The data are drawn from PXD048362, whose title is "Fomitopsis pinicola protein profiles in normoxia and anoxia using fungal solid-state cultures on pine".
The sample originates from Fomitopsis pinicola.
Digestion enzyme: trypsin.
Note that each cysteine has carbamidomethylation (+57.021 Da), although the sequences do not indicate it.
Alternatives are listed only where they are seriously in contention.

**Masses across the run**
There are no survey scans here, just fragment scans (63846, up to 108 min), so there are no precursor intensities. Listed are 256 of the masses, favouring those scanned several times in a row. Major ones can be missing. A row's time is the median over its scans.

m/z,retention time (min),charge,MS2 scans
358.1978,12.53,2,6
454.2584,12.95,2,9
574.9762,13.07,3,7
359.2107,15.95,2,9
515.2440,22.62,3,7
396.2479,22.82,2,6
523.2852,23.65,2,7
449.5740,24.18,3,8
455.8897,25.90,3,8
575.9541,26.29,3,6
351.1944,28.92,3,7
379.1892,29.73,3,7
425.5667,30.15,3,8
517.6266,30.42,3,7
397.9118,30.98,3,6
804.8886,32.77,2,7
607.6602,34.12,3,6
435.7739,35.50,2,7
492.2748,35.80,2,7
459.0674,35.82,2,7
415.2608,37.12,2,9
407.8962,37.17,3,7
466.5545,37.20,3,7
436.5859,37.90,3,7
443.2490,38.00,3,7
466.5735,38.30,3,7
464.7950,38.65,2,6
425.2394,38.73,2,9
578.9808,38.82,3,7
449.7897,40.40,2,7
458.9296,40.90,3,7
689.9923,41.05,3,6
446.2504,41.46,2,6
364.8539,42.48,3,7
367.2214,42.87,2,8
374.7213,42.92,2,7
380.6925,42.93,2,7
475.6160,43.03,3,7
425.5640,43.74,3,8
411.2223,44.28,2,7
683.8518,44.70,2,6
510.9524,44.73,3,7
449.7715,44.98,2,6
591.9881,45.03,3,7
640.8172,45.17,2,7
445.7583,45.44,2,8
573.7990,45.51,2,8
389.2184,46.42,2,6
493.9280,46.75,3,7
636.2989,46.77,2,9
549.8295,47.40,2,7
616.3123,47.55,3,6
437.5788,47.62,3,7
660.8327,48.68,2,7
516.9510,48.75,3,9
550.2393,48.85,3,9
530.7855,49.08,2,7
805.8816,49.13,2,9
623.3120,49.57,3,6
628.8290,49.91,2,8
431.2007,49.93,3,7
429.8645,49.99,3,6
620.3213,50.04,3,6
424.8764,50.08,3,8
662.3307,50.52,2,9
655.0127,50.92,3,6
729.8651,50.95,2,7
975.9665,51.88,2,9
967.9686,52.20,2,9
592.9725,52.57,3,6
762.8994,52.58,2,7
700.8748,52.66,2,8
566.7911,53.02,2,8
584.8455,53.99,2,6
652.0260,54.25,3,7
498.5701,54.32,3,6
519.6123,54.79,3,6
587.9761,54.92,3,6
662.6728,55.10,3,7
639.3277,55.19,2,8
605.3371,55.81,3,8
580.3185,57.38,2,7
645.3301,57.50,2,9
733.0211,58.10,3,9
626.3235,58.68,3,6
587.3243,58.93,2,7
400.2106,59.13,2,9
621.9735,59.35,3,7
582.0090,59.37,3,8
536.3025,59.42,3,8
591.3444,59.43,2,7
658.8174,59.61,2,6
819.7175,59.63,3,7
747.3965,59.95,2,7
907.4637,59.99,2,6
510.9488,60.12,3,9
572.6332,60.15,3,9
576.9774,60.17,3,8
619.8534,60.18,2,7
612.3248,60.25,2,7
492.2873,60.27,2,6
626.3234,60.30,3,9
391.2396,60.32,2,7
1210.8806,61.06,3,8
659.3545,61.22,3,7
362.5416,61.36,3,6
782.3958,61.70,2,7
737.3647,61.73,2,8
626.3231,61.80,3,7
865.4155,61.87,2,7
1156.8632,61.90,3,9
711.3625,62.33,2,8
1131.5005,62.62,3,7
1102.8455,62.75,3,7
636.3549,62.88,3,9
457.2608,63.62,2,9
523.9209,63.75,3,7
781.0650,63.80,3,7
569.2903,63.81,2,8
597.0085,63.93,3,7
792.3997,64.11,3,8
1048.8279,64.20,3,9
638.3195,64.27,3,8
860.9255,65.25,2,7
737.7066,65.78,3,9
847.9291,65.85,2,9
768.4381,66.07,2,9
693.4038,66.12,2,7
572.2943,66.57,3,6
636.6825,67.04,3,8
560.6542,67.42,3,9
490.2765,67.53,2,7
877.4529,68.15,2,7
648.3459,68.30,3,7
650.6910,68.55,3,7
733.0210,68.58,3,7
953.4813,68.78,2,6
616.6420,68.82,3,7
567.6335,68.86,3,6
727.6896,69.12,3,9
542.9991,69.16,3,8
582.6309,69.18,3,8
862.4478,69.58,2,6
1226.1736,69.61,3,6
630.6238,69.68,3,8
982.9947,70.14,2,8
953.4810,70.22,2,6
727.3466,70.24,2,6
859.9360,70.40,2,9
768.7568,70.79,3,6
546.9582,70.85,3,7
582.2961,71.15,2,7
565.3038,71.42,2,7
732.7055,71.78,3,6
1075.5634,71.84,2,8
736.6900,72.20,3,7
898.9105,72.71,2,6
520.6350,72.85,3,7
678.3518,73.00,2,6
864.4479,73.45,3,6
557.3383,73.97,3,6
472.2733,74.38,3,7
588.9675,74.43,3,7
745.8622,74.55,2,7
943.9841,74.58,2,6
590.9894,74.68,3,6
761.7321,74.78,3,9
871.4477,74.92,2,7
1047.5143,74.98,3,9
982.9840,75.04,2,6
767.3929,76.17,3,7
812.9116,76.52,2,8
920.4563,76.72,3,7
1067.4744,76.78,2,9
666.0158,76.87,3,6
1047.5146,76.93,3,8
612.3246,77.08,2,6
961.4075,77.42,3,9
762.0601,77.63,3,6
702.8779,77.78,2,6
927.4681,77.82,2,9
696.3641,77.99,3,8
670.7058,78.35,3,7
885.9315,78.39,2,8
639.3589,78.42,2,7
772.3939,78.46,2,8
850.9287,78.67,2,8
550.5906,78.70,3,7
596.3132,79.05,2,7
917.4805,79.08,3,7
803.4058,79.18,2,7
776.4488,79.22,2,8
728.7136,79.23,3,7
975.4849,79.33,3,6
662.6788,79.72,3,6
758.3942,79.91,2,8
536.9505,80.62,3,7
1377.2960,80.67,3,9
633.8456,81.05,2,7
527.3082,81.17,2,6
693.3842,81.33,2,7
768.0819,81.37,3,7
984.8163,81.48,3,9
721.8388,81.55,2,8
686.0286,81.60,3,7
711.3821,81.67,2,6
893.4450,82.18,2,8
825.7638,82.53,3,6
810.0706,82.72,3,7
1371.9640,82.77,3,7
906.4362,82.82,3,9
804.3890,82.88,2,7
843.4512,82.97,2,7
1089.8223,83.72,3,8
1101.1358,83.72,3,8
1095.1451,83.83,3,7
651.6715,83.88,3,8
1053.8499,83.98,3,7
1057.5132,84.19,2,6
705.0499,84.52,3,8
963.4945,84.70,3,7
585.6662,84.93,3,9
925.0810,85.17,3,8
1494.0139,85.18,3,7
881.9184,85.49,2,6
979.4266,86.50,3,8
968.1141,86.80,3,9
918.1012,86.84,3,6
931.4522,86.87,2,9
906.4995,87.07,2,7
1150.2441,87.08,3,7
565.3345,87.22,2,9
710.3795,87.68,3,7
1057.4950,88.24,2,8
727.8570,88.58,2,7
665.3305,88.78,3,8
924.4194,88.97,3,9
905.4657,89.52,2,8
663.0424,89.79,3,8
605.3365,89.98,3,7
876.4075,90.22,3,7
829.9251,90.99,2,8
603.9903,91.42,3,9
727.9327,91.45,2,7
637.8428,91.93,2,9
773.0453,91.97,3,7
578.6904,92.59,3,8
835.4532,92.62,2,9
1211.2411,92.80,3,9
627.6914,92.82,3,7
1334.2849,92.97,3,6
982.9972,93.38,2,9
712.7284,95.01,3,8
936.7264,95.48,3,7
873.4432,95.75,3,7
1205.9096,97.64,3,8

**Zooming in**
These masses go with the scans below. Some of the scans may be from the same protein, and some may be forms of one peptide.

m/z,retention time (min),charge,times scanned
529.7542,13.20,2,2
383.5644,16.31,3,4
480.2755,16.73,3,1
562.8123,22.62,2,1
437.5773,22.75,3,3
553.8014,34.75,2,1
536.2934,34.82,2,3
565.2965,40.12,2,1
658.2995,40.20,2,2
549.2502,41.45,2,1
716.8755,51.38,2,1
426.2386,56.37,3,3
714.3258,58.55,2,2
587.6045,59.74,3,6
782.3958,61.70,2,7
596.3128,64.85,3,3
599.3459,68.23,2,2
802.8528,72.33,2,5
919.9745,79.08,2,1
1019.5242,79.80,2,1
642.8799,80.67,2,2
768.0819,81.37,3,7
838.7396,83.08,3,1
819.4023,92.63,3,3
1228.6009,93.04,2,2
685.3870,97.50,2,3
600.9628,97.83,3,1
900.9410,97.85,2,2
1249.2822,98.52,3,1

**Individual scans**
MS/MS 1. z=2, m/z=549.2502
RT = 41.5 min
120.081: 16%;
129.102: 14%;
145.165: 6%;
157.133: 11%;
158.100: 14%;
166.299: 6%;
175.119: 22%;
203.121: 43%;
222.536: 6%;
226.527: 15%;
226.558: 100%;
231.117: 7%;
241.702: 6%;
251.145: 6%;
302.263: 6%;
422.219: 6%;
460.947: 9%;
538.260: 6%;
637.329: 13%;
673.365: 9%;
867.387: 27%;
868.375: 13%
Peptide matches:
1. MVDDVSFER (prob. 90%)
Protein: E3 ubiquitin-protein ligase (FOMPIDRAFT_1124145, S8E3C4, Fomitopsis schrenkii)
Assigned peaks: a2 at 203.121; y7 at 867.387; y1 at 175.119; imm F at 120.081; y5 at 637.329; b2 at 231.117; y4 at 538.260

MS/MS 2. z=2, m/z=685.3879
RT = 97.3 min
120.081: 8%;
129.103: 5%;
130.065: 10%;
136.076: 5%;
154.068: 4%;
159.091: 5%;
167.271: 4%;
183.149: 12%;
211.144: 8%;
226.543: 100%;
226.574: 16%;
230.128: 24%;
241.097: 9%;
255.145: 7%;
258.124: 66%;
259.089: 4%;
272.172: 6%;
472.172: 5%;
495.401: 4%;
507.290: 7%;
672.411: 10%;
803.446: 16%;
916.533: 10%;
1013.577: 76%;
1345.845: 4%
Peptide matches:
1. WAVPLMSSLLPR (prob. 99%)
Protein: Alpha-1,4 glucan phosphorylase (FOMPIDRAFT_1124792, S8FLU7, Fomitopsis schrenkii)
Assigned peaks: y9 at 1013.577; b2 at 258.124; a2 at 230.128; y7 at 803.446; int. PL-CO at 183.149; y6 at 672.411; y8 at 916.533; int. PL at 211.144; y9++ at 507.290; y2-NH3 at 255.145; y2 at 272.172; imm W at 159.091

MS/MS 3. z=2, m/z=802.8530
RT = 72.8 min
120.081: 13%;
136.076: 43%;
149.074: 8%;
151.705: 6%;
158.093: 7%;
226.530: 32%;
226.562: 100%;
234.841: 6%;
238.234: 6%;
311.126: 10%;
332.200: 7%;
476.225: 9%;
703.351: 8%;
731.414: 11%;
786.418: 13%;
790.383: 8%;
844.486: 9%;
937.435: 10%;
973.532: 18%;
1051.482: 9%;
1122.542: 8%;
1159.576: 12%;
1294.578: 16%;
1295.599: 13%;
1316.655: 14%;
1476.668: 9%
Peptide matches:
1. RGFDLNSFNAGDYE (prob. 99%)
Protein: Alpha-1,4 glucan phosphorylase (FOMPIDRAFT_1124792, S8FLU7, Fomitopsis schrenkii)
Assigned peaks: imm Y at 136.076; b12 at 1294.578; imm F at 120.081; y2 at 311.126; b8 at 937.435; b4 at 476.225; b9 at 1051.482; b10 at 1122.542; b6 at 703.351; b7 at 790.383

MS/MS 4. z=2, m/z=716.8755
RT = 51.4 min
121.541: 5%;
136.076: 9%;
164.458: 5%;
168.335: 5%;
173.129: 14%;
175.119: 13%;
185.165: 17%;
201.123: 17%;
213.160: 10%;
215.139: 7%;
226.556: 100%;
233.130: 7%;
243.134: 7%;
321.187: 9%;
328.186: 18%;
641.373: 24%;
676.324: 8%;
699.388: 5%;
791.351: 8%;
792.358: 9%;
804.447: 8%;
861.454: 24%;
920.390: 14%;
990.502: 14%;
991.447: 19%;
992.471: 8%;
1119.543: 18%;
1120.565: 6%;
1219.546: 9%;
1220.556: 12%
Peptide matches:
1. SLIEEGYPQQIR (prob. 99%)
Protein: Alpha-1,4 glucan phosphorylase (FOMPIDRAFT_1124792, S8FLU7, Fomitopsis schrenkii)
Assigned peaks: y7 at 861.454; y5 at 641.373; y9 at 1119.543; b2 at 201.123; a2 at 173.129; y8 at 990.502; y1 at 175.119; imm Y at 136.076

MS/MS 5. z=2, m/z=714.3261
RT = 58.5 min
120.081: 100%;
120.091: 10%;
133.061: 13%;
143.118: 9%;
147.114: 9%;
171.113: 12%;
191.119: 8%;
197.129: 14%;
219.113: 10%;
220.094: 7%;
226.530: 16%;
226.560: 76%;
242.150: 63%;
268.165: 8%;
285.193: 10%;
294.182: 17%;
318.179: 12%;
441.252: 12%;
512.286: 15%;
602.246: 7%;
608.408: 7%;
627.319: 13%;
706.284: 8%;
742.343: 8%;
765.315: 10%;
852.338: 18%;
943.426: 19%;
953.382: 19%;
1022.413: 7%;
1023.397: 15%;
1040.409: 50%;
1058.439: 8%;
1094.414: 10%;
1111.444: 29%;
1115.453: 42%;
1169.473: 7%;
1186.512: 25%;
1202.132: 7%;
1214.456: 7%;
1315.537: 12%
Peptide matches:
1. AGLAGDSNDDAFFK (prob. 99%)
Protein: J domain-containing protein (FOMPIDRAFT_1033464, S8F5H5, Fomitopsis schrenkii)
Assigned peaks: imm F at 120.081; b3 at 242.150; y10 at 1115.453; y11 at 1186.512; y8 at 943.426; y2 at 294.182; y4 at 512.286; y5 at 627.319; int. GL at 171.113; y3 at 441.252; int. AF at 219.113; y1 at 147.114; int. GL-CO at 143.118; y6 at 742.343; int. AF-CO at 191.119; y9 at 1058.439; y11-NH3 at 1169.473

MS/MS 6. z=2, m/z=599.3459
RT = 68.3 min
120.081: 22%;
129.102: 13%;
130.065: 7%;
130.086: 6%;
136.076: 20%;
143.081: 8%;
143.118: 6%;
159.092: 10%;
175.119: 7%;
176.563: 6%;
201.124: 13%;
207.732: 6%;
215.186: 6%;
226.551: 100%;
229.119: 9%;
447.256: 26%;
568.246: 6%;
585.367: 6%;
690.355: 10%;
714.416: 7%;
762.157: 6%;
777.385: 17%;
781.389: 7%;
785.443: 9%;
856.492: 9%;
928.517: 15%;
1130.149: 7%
Peptide matches:
1. EVIAAELLSPR (prob. 99%)
Protein: E3 ubiquitin-protein ligase (FOMPIDRAFT_1124145, S8E3C4, Fomitopsis schrenkii)
Assigned peaks: a2 at 201.124; y7 at 785.443; y8 at 856.492; b2 at 229.119; y1 at 175.119; y6 at 714.416; y5 at 585.367

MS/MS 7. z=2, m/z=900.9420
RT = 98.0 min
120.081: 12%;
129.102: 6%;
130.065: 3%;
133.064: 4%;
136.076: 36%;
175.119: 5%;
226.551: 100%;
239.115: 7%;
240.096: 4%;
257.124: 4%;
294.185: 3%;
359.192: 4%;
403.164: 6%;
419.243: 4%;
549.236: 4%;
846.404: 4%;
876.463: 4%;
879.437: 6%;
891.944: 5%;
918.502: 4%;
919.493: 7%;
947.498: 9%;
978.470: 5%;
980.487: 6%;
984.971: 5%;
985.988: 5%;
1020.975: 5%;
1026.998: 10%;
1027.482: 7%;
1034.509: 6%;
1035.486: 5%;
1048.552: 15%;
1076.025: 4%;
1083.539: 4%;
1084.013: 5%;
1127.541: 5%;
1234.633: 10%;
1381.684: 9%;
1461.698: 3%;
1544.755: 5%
Peptide matches:
1. QQYFWTAASLADIMR (prob. 99%)
Protein: Alpha-1,4 glucan phosphorylase (FOMPIDRAFT_1124792, S8FLU7, Fomitopsis schrenkii)
Assigned peaks: imm Y at 136.076; y10 at 1048.552; imm F at 120.081; y11 at 1234.633; y9 at 947.498; y12 at 1381.684; b2-H2O at 239.115; b3-NH3 at 403.164; y1 at 175.119; y13 at 1544.755; y3 at 419.243; y8 at 876.463; b2 at 257.124; b2-NH3 at 240.096

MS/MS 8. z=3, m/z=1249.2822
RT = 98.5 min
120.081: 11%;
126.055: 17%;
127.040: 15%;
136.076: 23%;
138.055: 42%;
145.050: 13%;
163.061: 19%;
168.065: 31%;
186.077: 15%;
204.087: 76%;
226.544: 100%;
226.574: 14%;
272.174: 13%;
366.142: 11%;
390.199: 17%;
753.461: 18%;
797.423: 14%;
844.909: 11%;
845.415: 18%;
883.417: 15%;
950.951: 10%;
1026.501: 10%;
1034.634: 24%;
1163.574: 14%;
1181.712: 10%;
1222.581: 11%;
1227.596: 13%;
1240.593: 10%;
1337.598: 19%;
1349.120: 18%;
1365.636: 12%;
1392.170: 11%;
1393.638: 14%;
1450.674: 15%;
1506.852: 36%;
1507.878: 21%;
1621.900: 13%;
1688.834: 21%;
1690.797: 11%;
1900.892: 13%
Peptide matches:
1. YGIFQQLISPEGAQLEAPDPWLEHDNPWELPR (prob. 60%)
Protein: Alpha-1,4 glucan phosphorylase (FOMPIDRAFT_1124792, S8FLU7, Fomitopsis schrenkii), if the peptide is right
Assigned peaks: imm Y at 136.076; y13 at 1688.834; y13++ 13C at 845.415; y6 at 797.423; y9 at 1163.574; y15 at 1900.892; y2 at 272.174; imm F at 120.081; y24++ at 1392.170; y13++ at 844.909; y15++ at 950.951; y8 at 1026.501

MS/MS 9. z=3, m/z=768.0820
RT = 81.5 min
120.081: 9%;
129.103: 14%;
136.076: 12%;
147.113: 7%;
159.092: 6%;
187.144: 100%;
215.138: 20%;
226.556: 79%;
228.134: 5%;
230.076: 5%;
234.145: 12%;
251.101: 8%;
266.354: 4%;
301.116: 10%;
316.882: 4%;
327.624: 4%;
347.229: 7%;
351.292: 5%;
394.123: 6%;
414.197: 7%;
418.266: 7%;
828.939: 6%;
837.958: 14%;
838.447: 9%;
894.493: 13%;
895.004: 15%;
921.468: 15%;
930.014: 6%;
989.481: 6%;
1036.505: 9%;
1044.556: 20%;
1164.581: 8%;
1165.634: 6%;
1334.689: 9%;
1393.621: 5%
Peptide matches:
1. TLDNALLNLGLKDPYNEAISK (prob. 99%)
Protein: Alpha-1,4 glucan phosphorylase (FOMPIDRAFT_1124792, S8FLU7, Fomitopsis schrenkii)
Assigned peaks: a2 at 187.144; b2 at 215.138; y19++ at 1044.556; y8 at 921.468; y15++ at 837.958; y1-H2O at 129.103; y16++ at 894.493; y2 at 234.145; imm Y at 136.076; int. DNA at 301.116; y12 at 1334.689; y9 at 1036.505; b8-NH3 at 838.447; y10 at 1164.581; int. LDNA at 414.197; y4 at 418.266; y1 at 147.113; y3 at 347.229; y17++ at 930.014; y15-H2O++ at 828.939; int. LN at 228.134; int. DN at 230.076

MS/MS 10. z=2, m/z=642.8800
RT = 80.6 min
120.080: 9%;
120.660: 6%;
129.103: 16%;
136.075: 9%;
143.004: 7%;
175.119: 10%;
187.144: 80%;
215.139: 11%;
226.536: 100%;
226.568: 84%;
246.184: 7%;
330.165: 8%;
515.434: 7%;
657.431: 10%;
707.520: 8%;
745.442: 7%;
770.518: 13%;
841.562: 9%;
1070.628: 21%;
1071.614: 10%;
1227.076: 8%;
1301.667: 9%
Peptide matches:
1. TLDNALLNLGLK (prob. 90%)
Protein: Alpha-1,4 glucan phosphorylase (FOMPIDRAFT_1124792, S8FLU7, Fomitopsis schrenkii)
Assigned peaks: a2 at 187.144; y10 at 1070.628; y1-H2O at 129.103; y7 at 770.518; b2 at 215.139; y6 at 657.431; y8 at 841.562; b3 at 330.165

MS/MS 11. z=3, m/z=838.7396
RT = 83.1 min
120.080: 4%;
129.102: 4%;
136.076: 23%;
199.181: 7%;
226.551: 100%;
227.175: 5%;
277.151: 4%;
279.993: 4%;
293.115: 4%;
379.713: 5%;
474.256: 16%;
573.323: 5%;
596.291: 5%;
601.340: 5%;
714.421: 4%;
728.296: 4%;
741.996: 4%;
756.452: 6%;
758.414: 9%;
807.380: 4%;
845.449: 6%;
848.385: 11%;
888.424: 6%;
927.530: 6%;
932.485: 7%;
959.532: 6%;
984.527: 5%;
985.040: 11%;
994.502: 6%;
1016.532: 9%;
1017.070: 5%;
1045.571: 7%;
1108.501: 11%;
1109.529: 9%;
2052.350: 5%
Peptide matches:
1. RQFDSVDPYYELLEADVPTEK (prob. 90%)
Protein: J domain-containing protein (FOMPIDRAFT_1033464, S8F5H5, Fomitopsis schrenkii)
Assigned peaks: imm Y at 136.076; y4 at 474.256; b7 at 848.385; b9 at 1108.501; y8 at 888.424; y5 at 573.323; y1-H2O at 129.102; imm F at 120.080

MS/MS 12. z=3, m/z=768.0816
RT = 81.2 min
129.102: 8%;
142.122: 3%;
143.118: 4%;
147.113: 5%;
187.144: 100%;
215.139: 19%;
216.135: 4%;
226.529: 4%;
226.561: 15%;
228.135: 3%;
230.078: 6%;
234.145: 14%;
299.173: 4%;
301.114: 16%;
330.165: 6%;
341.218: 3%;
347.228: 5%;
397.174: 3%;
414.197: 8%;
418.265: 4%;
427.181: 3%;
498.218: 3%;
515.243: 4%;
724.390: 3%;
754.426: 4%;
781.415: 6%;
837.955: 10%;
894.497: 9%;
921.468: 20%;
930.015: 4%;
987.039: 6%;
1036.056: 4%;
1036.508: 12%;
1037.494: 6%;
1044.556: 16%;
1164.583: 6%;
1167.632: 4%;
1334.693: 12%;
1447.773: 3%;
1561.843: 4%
The same precursor as scan 9 and at about the same time. The peaks in common include scan 9's y4, y8, y10, y12, y15++, y16++, y17++ and y19++.
Peptide matches:
1. TLDNALLNLGLKDPYNEAISK (prob. 99%)
Protein: Alpha-1,4 glucan phosphorylase (FOMPIDRAFT_1124792, S8FLU7, Fomitopsis schrenkii)
Assigned peaks: a2 at 187.144; y8 at 921.468; b2 at 215.139; y19++ at 1044.556; int. DNA at 301.114; y2 at 234.145; y12 at 1334.693; y15++ at 837.955; y16++ at 894.497; y1-H2O at 129.102; int. LDNA at 414.197; y18++ at 987.039; y10 at 1164.583; int. DN at 230.078; y14++ at 781.415; b3 at 330.165; y3 at 347.228; y1 at 147.113; y4 at 418.265; y17++ at 930.015; y2-H2O at 216.135; b5 at 515.243; int. NAL at 299.173; b5-NH3 at 498.218; b4-NH3 at 427.181; int. LN at 228.135; y13 at 1447.773; y13++ at 724.390; int. LLN at 341.218

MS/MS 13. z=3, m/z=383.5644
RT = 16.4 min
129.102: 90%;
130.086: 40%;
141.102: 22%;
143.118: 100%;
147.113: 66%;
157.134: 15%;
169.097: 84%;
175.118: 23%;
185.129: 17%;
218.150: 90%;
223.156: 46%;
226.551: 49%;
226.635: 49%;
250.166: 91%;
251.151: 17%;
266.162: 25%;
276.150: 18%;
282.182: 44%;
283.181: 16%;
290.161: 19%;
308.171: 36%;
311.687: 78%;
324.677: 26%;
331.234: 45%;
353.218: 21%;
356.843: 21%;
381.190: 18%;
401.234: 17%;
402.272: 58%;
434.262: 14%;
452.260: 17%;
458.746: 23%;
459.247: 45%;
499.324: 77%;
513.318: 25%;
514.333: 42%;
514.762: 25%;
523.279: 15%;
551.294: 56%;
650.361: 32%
Peptide matches:
1. GLHKDVPAIAK (prob. 99%)
Protein: Alpha-1,4 glucan phosphorylase (FOMPIDRAFT_1124792, S8FLU7, Fomitopsis schrenkii)
Assigned peaks: a2 at 143.118; y5++ at 250.166; y1-H2O at 129.102; y2 at 218.150; int. PA at 169.097; y5 at 499.324; y1 at 147.113; y4 at 402.272; b5 at 551.294; int. LH-CO at 223.156; y3 at 331.234; int. PAI at 282.182; y1-NH3 at 130.086; b3 at 308.171; b6 at 650.361; int. HK at 266.162; int. PA-CO at 141.102; int. PAIA at 353.218; b3-H2O at 290.161; b5++ at 276.150; int. HKD at 381.190; int. LH at 251.151; int. AI at 185.129; int. AI-CO at 157.134

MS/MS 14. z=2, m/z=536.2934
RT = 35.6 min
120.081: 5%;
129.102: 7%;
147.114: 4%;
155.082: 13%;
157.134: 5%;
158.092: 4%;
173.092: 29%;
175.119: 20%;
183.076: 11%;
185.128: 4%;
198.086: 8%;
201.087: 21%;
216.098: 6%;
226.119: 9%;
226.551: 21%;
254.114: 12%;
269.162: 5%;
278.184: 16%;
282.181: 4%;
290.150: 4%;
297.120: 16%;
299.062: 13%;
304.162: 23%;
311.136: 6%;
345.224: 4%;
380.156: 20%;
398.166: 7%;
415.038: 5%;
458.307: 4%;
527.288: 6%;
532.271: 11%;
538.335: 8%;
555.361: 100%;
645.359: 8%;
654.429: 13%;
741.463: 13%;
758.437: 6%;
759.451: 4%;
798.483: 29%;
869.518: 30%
Peptide matches:
1. QGQLIIDER (prob. 99%)
Protein: Jacalin-type lectin domain-containing protein (FOMPIDRAFT_1044812, S8EMT5, Fomitopsis schrenkii)
Assigned peaks: y2 at 304.162; y1 at 175.119; b3-NH3 at 297.120; y4 at 532.271; y5 at 645.359; y6 at 758.437; precursor-H2O++ at 527.288; a2 at 158.092
Probably mixed in: EAAGSVPLAVR, 2+, precursor 535.30. Ions: b2 at 201.087; y3 at 345.224; y4 at 458.307; y5 at 555.361; y6 at 654.429; y7 at 741.463; y8 at 798.483; y9 at 869.518

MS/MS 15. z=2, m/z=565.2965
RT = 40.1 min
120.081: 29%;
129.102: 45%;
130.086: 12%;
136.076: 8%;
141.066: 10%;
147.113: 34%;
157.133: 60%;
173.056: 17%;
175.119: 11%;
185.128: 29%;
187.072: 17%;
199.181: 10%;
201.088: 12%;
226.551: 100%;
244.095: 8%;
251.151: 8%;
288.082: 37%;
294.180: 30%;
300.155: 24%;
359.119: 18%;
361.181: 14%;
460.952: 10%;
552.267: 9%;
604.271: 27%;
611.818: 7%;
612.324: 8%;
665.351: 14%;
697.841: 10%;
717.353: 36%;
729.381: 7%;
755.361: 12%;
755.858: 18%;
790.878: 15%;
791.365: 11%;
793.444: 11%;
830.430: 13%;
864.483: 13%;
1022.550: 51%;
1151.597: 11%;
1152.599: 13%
Peptide matches:
1. ADIIIGADGER (prob. 95%)
Protein: FAD/NAD-binding domain-containing protein (FOMPIDRAFT_159505, S8FBR6, Fomitopsis schrenkii)
Assigned peaks: y7 at 717.353; y6 at 604.271; b3 at 300.155; b2 at 187.072; y3 at 361.181; y8 at 830.430; y1 at 175.119
Probably mixed in: IADGDAEGTAKLEEFK, 3+, precursor 565.28. Ions: y1 at 147.113; b2 at 185.128; y2 at 294.180; y4 at 552.267; y5 at 665.351; y6 at 793.444; y7 at 864.483; y9 at 1022.550; y10 at 1151.597

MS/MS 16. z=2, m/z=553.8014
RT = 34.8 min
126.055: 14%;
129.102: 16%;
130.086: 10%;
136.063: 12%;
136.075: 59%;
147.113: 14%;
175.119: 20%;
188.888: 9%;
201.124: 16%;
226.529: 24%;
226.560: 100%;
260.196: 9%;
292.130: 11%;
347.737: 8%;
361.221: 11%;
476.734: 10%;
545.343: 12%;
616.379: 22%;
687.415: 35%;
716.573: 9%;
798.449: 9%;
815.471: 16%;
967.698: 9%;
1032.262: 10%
Peptide matches:
1. GAYQAAALSVR (prob. 99%)
Protein: Alpha-1,4 glucan phosphorylase (FOMPIDRAFT_1124792, S8FLU7, Fomitopsis schrenkii)
Assigned peaks: imm Y at 136.075; y7 at 687.415; y6 at 616.379; y1 at 175.119; y8 at 815.471; int. LS at 201.124; y5 at 545.343; b3 at 292.130; y3 at 361.221; y8-NH3 at 798.449

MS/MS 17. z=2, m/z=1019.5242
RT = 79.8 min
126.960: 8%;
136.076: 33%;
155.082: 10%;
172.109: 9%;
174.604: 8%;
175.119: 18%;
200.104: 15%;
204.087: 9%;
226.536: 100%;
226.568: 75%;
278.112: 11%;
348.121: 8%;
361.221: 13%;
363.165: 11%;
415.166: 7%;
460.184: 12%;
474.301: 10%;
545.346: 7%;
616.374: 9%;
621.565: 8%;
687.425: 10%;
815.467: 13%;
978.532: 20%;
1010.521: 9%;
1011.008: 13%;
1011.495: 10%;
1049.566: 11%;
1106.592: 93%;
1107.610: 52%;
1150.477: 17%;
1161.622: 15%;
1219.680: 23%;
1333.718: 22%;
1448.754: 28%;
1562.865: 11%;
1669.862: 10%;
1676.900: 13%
Against scan 16, this peptide measures about 931.45 Da heavier. Recurring here: that scan's y1, y3, y5, y6, y7 and y8.
Peptide matches:
1. QAYNLDNLGAYQAAALSVR (prob. 99%)
Protein: Alpha-1,4 glucan phosphorylase (FOMPIDRAFT_1124792, S8FLU7, Fomitopsis schrenkii)
Assigned peaks: y11 at 1106.592; imm Y at 136.076; y14 at 1448.754; y12 at 1219.680; y13 at 1333.718; y9 at 978.532; y1 at 175.119; b2 at 200.104; precursor-NH3++ at 1011.008; y3 at 361.221; y8 at 815.467; b4-NH3 at 460.184; y10 at 1049.566; b3 at 363.165; int. YN at 278.112; y7 at 687.425; y4 at 474.301; y6 at 616.374; precursor-H2O++ at 1010.521; a2 at 172.109; y5 at 545.346

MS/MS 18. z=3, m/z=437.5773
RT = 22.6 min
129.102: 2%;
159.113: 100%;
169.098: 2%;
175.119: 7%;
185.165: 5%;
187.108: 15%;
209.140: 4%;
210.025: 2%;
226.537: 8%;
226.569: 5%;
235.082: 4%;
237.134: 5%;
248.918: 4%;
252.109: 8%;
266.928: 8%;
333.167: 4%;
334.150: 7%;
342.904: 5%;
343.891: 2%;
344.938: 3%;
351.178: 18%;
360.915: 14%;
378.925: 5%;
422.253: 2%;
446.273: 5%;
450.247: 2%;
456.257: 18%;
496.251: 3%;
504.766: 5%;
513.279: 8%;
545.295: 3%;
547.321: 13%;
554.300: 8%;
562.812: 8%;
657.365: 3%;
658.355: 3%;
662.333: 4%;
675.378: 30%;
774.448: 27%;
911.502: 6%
Peptide matches:
1. SVVNHVQTSLAR (prob. 99%)
Protein: Alpha-1,4 glucan phosphorylase (FOMPIDRAFT_1124792, S8FLU7, Fomitopsis schrenkii)
Assigned peaks: a2 at 159.113; y6 at 675.378; y7 at 774.448; int. VNH at 351.178; y8++ at 456.257; b2 at 187.108; y5 at 547.321; int. NH at 252.109; y10-NH3++ at 554.300; y9++ at 513.279; y10++ at 562.812; y1 at 175.119; y8 at 911.502; int. HV at 237.134; y4 at 446.273; y9-NH3++ at 504.766; int. HV-CO at 209.140; y6-NH3 at 658.355; y6-H2O at 657.365; int. VVNH at 450.247; b2-H2O at 169.098

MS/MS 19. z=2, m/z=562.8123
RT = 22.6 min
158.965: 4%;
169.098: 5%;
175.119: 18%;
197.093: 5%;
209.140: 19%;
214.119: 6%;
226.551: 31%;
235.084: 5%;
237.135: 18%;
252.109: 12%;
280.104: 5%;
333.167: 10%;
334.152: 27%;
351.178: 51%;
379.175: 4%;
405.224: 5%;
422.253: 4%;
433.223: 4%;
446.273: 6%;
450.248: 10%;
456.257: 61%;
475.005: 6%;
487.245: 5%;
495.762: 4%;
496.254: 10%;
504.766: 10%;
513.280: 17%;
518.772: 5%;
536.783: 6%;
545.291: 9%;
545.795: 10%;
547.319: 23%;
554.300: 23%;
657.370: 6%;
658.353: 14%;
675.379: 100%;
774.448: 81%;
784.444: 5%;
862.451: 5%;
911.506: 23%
Compared with scan 18, the neutral mass is about 186.10 Da lighter. Shared peaks include scan 18's y1, y4, y5, y6, y7, y8, y8++ and y9++.
Peptide matches:
1. VNHVQTSLAR (prob. 99%)
Protein: Alpha-1,4 glucan phosphorylase (FOMPIDRAFT_1124792, S8FLU7, Fomitopsis schrenkii)
Assigned peaks: y6 at 675.379; y7 at 774.448; y8++ at 456.257; b3 at 351.178; b3-NH3 at 334.152; y5 at 547.319; y8 at 911.506; precursor-NH3++ at 554.300; int. HV-CO at 209.140; y1 at 175.119; int. HV at 237.135; y9++ at 513.280; y6-NH3 at 658.353; int. NH at 252.109; b4 at 450.248; y9-NH3++ at 504.766; b3-H2O at 333.167; y4 at 446.273; y6-H2O at 657.370; b2 at 214.119; b2-NH3 at 197.093; b8-NH3 at 862.451; b4-NH3 at 433.223; a4 at 422.253

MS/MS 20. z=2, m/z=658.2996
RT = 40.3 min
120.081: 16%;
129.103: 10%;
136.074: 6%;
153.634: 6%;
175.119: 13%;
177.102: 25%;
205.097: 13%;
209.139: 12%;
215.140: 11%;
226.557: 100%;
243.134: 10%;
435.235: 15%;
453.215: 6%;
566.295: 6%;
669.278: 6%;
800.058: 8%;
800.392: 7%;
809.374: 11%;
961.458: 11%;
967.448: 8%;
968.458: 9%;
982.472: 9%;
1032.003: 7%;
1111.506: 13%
Peptide matches:
1. GFGSGTNELYDR (prob. 99%)
Protein: Methyltransferase type 11 domain-containing protein (FOMPIDRAFT_1021214, S8G7U6, Fomitopsis schrenkii)
Assigned peaks: a2 at 177.102; imm F at 120.081; y10 at 1111.506; b2 at 205.097; y1 at 175.119; y6 at 809.374; y8 13C at 968.458; y8 at 967.448; y4 at 566.295; imm Y at 136.074; y3 at 453.215

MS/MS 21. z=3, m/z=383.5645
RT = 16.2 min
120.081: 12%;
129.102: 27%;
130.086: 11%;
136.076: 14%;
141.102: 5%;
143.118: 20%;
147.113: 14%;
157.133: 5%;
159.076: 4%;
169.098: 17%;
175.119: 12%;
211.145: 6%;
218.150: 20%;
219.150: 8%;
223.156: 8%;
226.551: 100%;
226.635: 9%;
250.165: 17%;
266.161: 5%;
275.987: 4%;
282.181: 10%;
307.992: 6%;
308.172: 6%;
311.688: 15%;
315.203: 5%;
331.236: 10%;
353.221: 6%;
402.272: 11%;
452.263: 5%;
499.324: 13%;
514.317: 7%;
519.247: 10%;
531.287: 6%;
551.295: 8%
Same precursor as scan 13 and at about the same time. Recurring here: scan 13's b3, b5, y1, y2, y3, y4, y5 and y5++.
Peptide matches:
1. GLHKDVPAIAK (prob. 99%)
Protein: Alpha-1,4 glucan phosphorylase (FOMPIDRAFT_1124792, S8FLU7, Fomitopsis schrenkii)
Assigned peaks: y1-H2O at 129.102; a2 at 143.118; y2 at 218.150; y5++ at 250.165; y1 at 147.113; y5 at 499.324; y4 at 402.272; y1-NH3 at 130.086; y3 at 331.236; int. PAI at 282.181; b5 at 551.295; b3 at 308.172; int. PAIA at 353.221

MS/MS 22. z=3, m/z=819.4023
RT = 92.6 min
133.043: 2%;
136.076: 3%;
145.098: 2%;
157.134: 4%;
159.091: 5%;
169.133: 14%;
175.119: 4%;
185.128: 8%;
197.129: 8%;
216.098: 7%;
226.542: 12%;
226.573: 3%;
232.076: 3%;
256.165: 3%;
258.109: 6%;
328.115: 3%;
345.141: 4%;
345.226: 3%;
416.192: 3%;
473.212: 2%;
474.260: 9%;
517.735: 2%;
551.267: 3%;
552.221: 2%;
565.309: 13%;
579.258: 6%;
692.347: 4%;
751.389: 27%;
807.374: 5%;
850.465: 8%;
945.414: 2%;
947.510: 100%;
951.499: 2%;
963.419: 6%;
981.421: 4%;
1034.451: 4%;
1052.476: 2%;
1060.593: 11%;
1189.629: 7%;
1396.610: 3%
Peptide matches:
1. LAACYLDSSASQELPVWGYGLR (prob. 99%)
Protein: Alpha-1,4 glucan phosphorylase (FOMPIDRAFT_1124792, S8FLU7, Fomitopsis schrenkii)
Assigned peaks: y8 at 947.510; y6 at 751.389; int. PV-CO at 169.133; y5 at 565.309; y9 at 1060.593; y8++ at 474.260; y7 at 850.465; int. PV at 197.129; b2 at 185.128; y10 at 1189.629; int. SQ at 216.098; b5 at 579.258; int. QE at 258.109; b9-H2O at 963.419; imm W at 159.091; b7 at 807.374; b6 at 692.347; a2 at 157.134; b9 at 981.421; int. SQE at 345.141; y1 at 175.119; b10-H2O at 1034.451; b3 at 256.165; b13 at 1396.610; int. AC at 232.076; y3 at 345.226; b4 at 416.192; imm Y at 136.076; a5 at 551.267; b10 at 1052.476; imm C(cam) at 133.043

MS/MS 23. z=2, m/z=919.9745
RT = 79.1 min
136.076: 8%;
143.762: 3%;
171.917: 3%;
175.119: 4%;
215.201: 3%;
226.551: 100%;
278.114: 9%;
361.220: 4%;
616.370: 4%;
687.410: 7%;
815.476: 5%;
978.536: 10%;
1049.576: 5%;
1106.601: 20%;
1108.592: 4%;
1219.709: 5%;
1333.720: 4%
Compared with scan 17, this peptide measures about 199.10 Da lighter. The peaks in common include that scan's y3, y6, y7, y8, y9, y10, y11 and y13.
Peptide matches:
1. YNLDNLGAYQAAALSVR (prob. 99%)
Protein: Alpha-1,4 glucan phosphorylase (FOMPIDRAFT_1124792, S8FLU7, Fomitopsis schrenkii)
Assigned peaks: y11 at 1106.601; y9 at 978.536; b2 at 278.114; imm Y at 136.076; y7 at 687.410; y8 at 815.476; y10 at 1049.576; y13 at 1333.720; y1 at 175.119; y6 at 616.370; y3 at 361.220

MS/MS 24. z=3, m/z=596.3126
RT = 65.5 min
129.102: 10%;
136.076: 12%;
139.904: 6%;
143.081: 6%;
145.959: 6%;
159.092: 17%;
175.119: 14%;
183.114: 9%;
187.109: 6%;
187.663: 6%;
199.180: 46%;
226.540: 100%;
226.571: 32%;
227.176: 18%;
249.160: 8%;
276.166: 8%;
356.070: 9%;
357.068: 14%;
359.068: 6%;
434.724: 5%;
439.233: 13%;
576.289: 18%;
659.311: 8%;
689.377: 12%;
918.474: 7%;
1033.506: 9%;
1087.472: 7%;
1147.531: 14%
Peptide matches:
1. LILNWNDTQLHYTR (prob. 99%)
Protein: Alpha-1,4 glucan phosphorylase (FOMPIDRAFT_1124792, S8FLU7, Fomitopsis schrenkii)
Assigned peaks: a2 at 199.180; y4 at 576.289; b2 at 227.176; imm W at 159.092; y1 at 175.119; y3 at 439.233; y5 at 689.377; imm Y at 136.076; y8 at 1033.506; y2 at 276.166; y7 at 918.474

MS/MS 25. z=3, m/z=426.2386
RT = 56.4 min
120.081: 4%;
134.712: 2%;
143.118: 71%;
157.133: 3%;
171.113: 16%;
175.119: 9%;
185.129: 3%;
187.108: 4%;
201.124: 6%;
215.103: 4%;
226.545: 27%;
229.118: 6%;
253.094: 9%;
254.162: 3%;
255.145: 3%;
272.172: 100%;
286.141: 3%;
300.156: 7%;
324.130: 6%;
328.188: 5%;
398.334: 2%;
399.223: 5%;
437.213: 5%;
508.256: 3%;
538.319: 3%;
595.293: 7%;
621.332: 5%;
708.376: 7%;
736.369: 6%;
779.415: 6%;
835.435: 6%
Peptide matches:
1. GIVDLALAHDPR (prob. 99%)
Protein: J domain-containing protein (FOMPIDRAFT_1033464, S8F5H5, Fomitopsis schrenkii)
Assigned peaks: y2 at 272.172; a2 at 143.118; b2 at 171.113; int. HD at 253.094; y1 at 175.119; y5 at 595.293; int. DLA at 300.156; y6 at 708.376; int. AHD at 324.130; int. DL-CO at 201.124; y7 at 779.415; int. DL at 229.118; int. IVD at 328.188; int. LAHD at 437.213; int. VDLA at 399.223; int. VD at 215.103; int. VD-CO at 187.108; int. LA-CO at 157.133; y2-NH3 at 255.145; y2-H2O at 254.162; int. LA at 185.129

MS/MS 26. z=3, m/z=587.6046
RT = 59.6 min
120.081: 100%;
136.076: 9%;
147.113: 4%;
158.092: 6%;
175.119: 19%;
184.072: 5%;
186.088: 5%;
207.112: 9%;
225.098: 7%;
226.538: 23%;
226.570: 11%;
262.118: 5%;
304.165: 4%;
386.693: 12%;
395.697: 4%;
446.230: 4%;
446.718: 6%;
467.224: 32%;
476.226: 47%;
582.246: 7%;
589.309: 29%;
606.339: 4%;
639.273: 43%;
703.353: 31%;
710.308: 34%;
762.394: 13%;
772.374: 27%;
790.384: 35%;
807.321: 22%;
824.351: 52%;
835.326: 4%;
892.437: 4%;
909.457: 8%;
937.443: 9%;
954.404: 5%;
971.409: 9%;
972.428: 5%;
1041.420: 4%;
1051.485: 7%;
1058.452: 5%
Relative to scan 3, this peptide measures about 156.10 Da heavier. Recurring here: that scan's b4, b6, b7, b8 and b9. Moved by the same mass: scan 3's y2 to 467.224 (y3 here).
Peptide matches:
1. RGFDLNSFNAGDYER (prob. 99%)
Protein: Alpha-1,4 glucan phosphorylase (FOMPIDRAFT_1124792, S8FLU7, Fomitopsis schrenkii)
Assigned peaks: imm F at 120.081; y7 at 824.351; b4 at 476.226; y5 at 639.273; b7 at 790.384; y6 at 710.308; y3 at 467.224; b6 at 703.353; b5 at 589.309; b7-H2O at 772.374; y7-NH3 at 807.321; y1 at 175.119; a7 at 762.394; b7-H2O++ at 386.693; imm Y at 136.076; b8 at 937.443; y8 at 971.409; a8 at 909.457; b9 at 1051.485; y4 at 582.246; y1-NH3 at 158.092; y8-NH3 at 954.404; int. NA at 186.088; int. FN at 262.118; y9 at 1058.452; b7++ at 395.697; y9-NH3 at 1041.420; y2 at 304.165

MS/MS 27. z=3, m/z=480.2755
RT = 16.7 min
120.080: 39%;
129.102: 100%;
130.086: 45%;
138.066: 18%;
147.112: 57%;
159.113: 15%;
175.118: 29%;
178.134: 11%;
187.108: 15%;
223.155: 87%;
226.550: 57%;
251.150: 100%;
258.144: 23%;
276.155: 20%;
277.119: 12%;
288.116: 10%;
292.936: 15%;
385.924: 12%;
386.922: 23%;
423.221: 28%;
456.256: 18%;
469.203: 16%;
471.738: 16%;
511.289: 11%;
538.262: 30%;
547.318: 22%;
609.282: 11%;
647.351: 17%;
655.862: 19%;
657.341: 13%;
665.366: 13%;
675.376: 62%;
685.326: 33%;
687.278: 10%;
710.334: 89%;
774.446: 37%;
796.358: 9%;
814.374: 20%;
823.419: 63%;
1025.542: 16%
Relative to scan 18, the neutral mass is about 128.09 Da heavier. The peaks in common include that scan's y1, y5, y6, y7 and y8++.
Peptide matches:
1. KSVVNHVQTSLAR (prob. 99%)
Protein: Alpha-1,4 glucan phosphorylase (FOMPIDRAFT_1124792, S8FLU7, Fomitopsis schrenkii)
Assigned peaks: y6 at 675.376; y7 at 774.446; y1 at 175.118; y5 at 547.318; y12++ at 655.862; y8++ at 456.256; b6-H2O at 647.351; y9 at 1025.542; b6 at 665.366; b5-NH3 at 511.289

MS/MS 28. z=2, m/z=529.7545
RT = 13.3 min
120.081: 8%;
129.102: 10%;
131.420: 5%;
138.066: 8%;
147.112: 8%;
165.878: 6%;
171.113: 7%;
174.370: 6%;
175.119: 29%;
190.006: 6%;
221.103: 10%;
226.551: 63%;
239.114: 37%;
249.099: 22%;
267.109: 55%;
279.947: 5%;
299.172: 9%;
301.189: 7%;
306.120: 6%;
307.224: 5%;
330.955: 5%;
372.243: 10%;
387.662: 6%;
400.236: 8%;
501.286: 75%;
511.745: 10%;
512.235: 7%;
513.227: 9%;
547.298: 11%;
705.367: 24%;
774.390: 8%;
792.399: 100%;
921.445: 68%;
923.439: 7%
Peptide matches:
1. HESGTPQFR (prob. 99%)
Protein: Methyltransferase type 11 domain-containing protein (FOMPIDRAFT_1021214, S8G7U6, Fomitopsis schrenkii)
Assigned peaks: y7 at 792.399; y8 at 921.445; b2 at 267.109; a2 at 239.114; y1 at 175.119; y6 at 705.367; b2-H2O at 249.099; y4 at 547.298; imm F at 120.081; y7-H2O at 774.390

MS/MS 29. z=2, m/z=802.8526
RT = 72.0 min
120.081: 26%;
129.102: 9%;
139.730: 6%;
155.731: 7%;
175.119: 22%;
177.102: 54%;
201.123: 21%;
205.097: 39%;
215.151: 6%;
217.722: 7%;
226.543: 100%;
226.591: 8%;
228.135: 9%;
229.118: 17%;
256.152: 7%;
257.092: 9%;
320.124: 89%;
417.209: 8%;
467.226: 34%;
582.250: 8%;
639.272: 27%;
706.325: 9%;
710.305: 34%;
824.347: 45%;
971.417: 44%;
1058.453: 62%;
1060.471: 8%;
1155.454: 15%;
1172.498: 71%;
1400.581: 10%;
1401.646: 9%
Against scan 26, the neutral mass is about 156.10 Da lighter. Recurring here: that scan's y1, y3, y4, y5, y6, y7, y8 and y9. Shifted by that mass: that scan's b4 to 320.124 (b3 here).
Peptide matches:
1. GFDLNSFNAGDYER (prob. 99%)
Protein: Alpha-1,4 glucan phosphorylase (FOMPIDRAFT_1124792, S8FLU7, Fomitopsis schrenkii)
Assigned peaks: b3 at 320.124; y10 at 1172.498; y9 at 1058.453; a2 at 177.102; y7 at 824.347; y8 at 971.417; b2 at 205.097; y3 at 467.226; y6 at 710.305; y5 at 639.272; imm F at 120.081; y1 at 175.119; int. DL-CO at 201.123; int. DL at 229.118; y10-NH3 at 1155.454; y12 at 1400.581; int. LN at 228.135; y4 at 582.250

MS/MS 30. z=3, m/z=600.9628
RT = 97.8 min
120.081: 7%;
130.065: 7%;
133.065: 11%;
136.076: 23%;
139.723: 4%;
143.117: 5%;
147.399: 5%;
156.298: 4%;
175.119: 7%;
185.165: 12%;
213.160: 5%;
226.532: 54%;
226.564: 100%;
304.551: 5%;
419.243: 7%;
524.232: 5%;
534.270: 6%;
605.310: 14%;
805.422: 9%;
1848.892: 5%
Peptide matches:
1. QQYFWTAASLADIMR (prob. 90%)
Protein: Alpha-1,4 glucan phosphorylase (FOMPIDRAFT_1124792, S8FLU7, Fomitopsis schrenkii)
Assigned peaks: imm Y at 136.076; y5 at 605.310; y7 at 805.422; y3 at 419.243; imm F at 120.081; y1 at 175.119; y4 at 534.270

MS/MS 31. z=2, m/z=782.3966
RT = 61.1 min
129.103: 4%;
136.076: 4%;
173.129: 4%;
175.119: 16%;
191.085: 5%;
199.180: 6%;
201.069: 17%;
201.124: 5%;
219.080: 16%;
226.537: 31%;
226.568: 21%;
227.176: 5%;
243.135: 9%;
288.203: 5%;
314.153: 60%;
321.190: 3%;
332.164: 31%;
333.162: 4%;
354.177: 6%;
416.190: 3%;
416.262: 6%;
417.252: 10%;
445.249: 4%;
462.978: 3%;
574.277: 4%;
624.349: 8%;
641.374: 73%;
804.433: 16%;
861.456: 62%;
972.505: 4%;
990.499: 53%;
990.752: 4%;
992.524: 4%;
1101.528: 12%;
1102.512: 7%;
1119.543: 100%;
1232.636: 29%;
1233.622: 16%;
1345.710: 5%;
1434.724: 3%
Relative to scan 4, this peptide measures about 131.04 Da heavier. Recurring here: that scan's y1, y5, y7, y8 and y9. Shifted by that mass: scan 4's b2 to 332.164 (b3 here).
Peptide matches:
1. MSLIEEGYPQQIR (prob. 99%)
Protein: Alpha-1,4 glucan phosphorylase (FOMPIDRAFT_1124792, S8FLU7, Fomitopsis schrenkii)
Assigned peaks: y9 at 1119.543; y5 at 641.374; y7 at 861.456; b3-H2O at 314.153; y8 at 990.499; b3 at 332.164; y10 at 1232.636; b2-H2O at 201.069; y6 at 804.433; b2 at 219.080; y1 at 175.119; y9-H2O at 1101.528; a4 at 417.252; int. IE at 243.135; y5-NH3 at 624.349; y9-NH3 at 1102.512; int. LI-CO at 199.180; y3 at 416.262; int. PQQ at 354.177; y11 at 1345.710; y2 at 288.203; int. SL at 201.124; a2 at 191.085; int. LI at 227.176; imm Y at 136.076; b4 at 445.249; int. SL-CO at 173.129

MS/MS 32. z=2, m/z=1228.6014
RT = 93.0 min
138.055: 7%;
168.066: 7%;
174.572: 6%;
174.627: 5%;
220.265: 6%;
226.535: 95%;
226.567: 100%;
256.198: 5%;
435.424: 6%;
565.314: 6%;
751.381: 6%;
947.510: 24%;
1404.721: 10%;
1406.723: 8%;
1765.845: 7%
Same neutral mass as scan 22, in a different charge state and at about the same time. Recurring here: that scan's y5, y6 and y8.
Peptide matches:
1. LAACYLDSSASQELPVWGYGLR (prob. 60%)
Protein: Alpha-1,4 glucan phosphorylase (FOMPIDRAFT_1124792, S8FLU7, Fomitopsis schrenkii), if the peptide is right
Assigned peaks: y8 at 947.510; y12 at 1404.721; y6 at 751.381; y5 at 565.314

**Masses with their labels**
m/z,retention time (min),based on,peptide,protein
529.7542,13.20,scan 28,HESGTPQFR,Methyltransferase type 11 domain-containing protein (S8G7U6)
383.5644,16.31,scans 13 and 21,GLHKDVPAIAK,"Alpha-1,4 glucan phosphorylase (S8FLU7)"
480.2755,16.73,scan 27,KSVVNHVQTSLAR,"Alpha-1,4 glucan phosphorylase (S8FLU7)"
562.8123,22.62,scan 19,VNHVQTSLAR,"Alpha-1,4 glucan phosphorylase (S8FLU7)"
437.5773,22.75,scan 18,SVVNHVQTSLAR,"Alpha-1,4 glucan phosphorylase (S8FLU7)"
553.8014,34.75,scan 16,GAYQAAALSVR,"Alpha-1,4 glucan phosphorylase (S8FLU7)"
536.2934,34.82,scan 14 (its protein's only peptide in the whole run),QGQLIIDER,Jacalin-type lectin domain-containing protein (S8EMT5) (rests on one peptide)
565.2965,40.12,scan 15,ADIIIGADGER,FAD/NAD-binding domain-containing protein (S8FBR6)
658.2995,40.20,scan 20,GFGSGTNELYDR,Methyltransferase type 11 domain-containing protein (S8G7U6)
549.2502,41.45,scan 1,MVDDVSFER,E3 ubiquitin-protein ligase (S8E3C4)
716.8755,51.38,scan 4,SLIEEGYPQQIR,"Alpha-1,4 glucan phosphorylase (S8FLU7)"
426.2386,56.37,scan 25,GIVDLALAHDPR,J domain-containing protein (S8F5H5)
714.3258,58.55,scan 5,AGLAGDSNDDAFFK,J domain-containing protein (S8F5H5)
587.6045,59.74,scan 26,RGFDLNSFNAGDYER,"Alpha-1,4 glucan phosphorylase (S8FLU7)"
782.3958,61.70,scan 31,MSLIEEGYPQQIR,"Alpha-1,4 glucan phosphorylase (S8FLU7)"
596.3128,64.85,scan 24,LILNWNDTQLHYTR,"Alpha-1,4 glucan phosphorylase (S8FLU7)"
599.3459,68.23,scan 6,EVIAAELLSPR,E3 ubiquitin-protein ligase (S8E3C4)
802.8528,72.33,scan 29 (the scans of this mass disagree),GFDLNSFNAGDYER,"Alpha-1,4 glucan phosphorylase (S8FLU7)"
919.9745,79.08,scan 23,YNLDNLGAYQAAALSVR,"Alpha-1,4 glucan phosphorylase (S8FLU7)"
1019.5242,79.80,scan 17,QAYNLDNLGAYQAAALSVR,"Alpha-1,4 glucan phosphorylase (S8FLU7)"
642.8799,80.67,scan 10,TLDNALLNLGLK,"Alpha-1,4 glucan phosphorylase (S8FLU7)"
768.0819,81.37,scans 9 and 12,TLDNALLNLGLKDPYNEAISK,"Alpha-1,4 glucan phosphorylase (S8FLU7)"
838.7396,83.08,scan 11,RQFDSVDPYYELLEADVPTEK,J domain-containing protein (S8F5H5)
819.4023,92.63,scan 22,LAACYLDSSASQELPVWGYGLR,"Alpha-1,4 glucan phosphorylase (S8FLU7)"
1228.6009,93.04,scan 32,LAACYLDSSASQELPVWGYGLR (uncertain),"Alpha-1,4 glucan phosphorylase (S8FLU7), if the peptide is right"
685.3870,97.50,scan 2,WAVPLMSSLLPR,"Alpha-1,4 glucan phosphorylase (S8FLU7)"
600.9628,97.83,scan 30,QQYFWTAASLADIMR,"Alpha-1,4 glucan phosphorylase (S8FLU7)"
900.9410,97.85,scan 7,QQYFWTAASLADIMR,"Alpha-1,4 glucan phosphorylase (S8FLU7)"
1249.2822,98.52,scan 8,YGIFQQLISPEGAQLEAPDPWLEHDNPWELPR (uncertain),"Alpha-1,4 glucan phosphorylase (S8FLU7), if the peptide is right"

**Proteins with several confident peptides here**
- Scans 1 and 6: 2 peptides of E3 ubiquitin-protein ligase (FOMPIDRAFT_1124145, S8E3C4, Fomitopsis schrenkii). These scans cover residues 378-388 and 876-884 of its 1821 residues.
- Scans 2, 3, 4, 7, 9, 10, 12, 13, 16, 17, 18, 19, 21, 22, 23, 24, 26, 27, 29, 30 and 31: 18 peptides of Alpha-1,4 glucan phosphorylase (FOMPIDRAFT_1124792, S8FLU7, Fomitopsis schrenkii). These scans cover residues 52-93, 96-109, 127-147, 172-193, 285-299, 330-344, 414-425 and 459-471 of its 870 residues. Scans 8 and 32 may belong here too.
- Scans 5, 11 and 25: 3 peptides of J domain-containing protein (FOMPIDRAFT_1033464, S8F5H5, Fomitopsis schrenkii). These scans cover residues 143-156, 172-192 and 294-305 of its 390 residues.
- Scans 20 and 28: 2 peptides of Methyltransferase type 11 domain-containing protein (FOMPIDRAFT_1021214, S8G7U6, Fomitopsis schrenkii). These scans cover residues 11-22 and 170-178 of its 273 residues.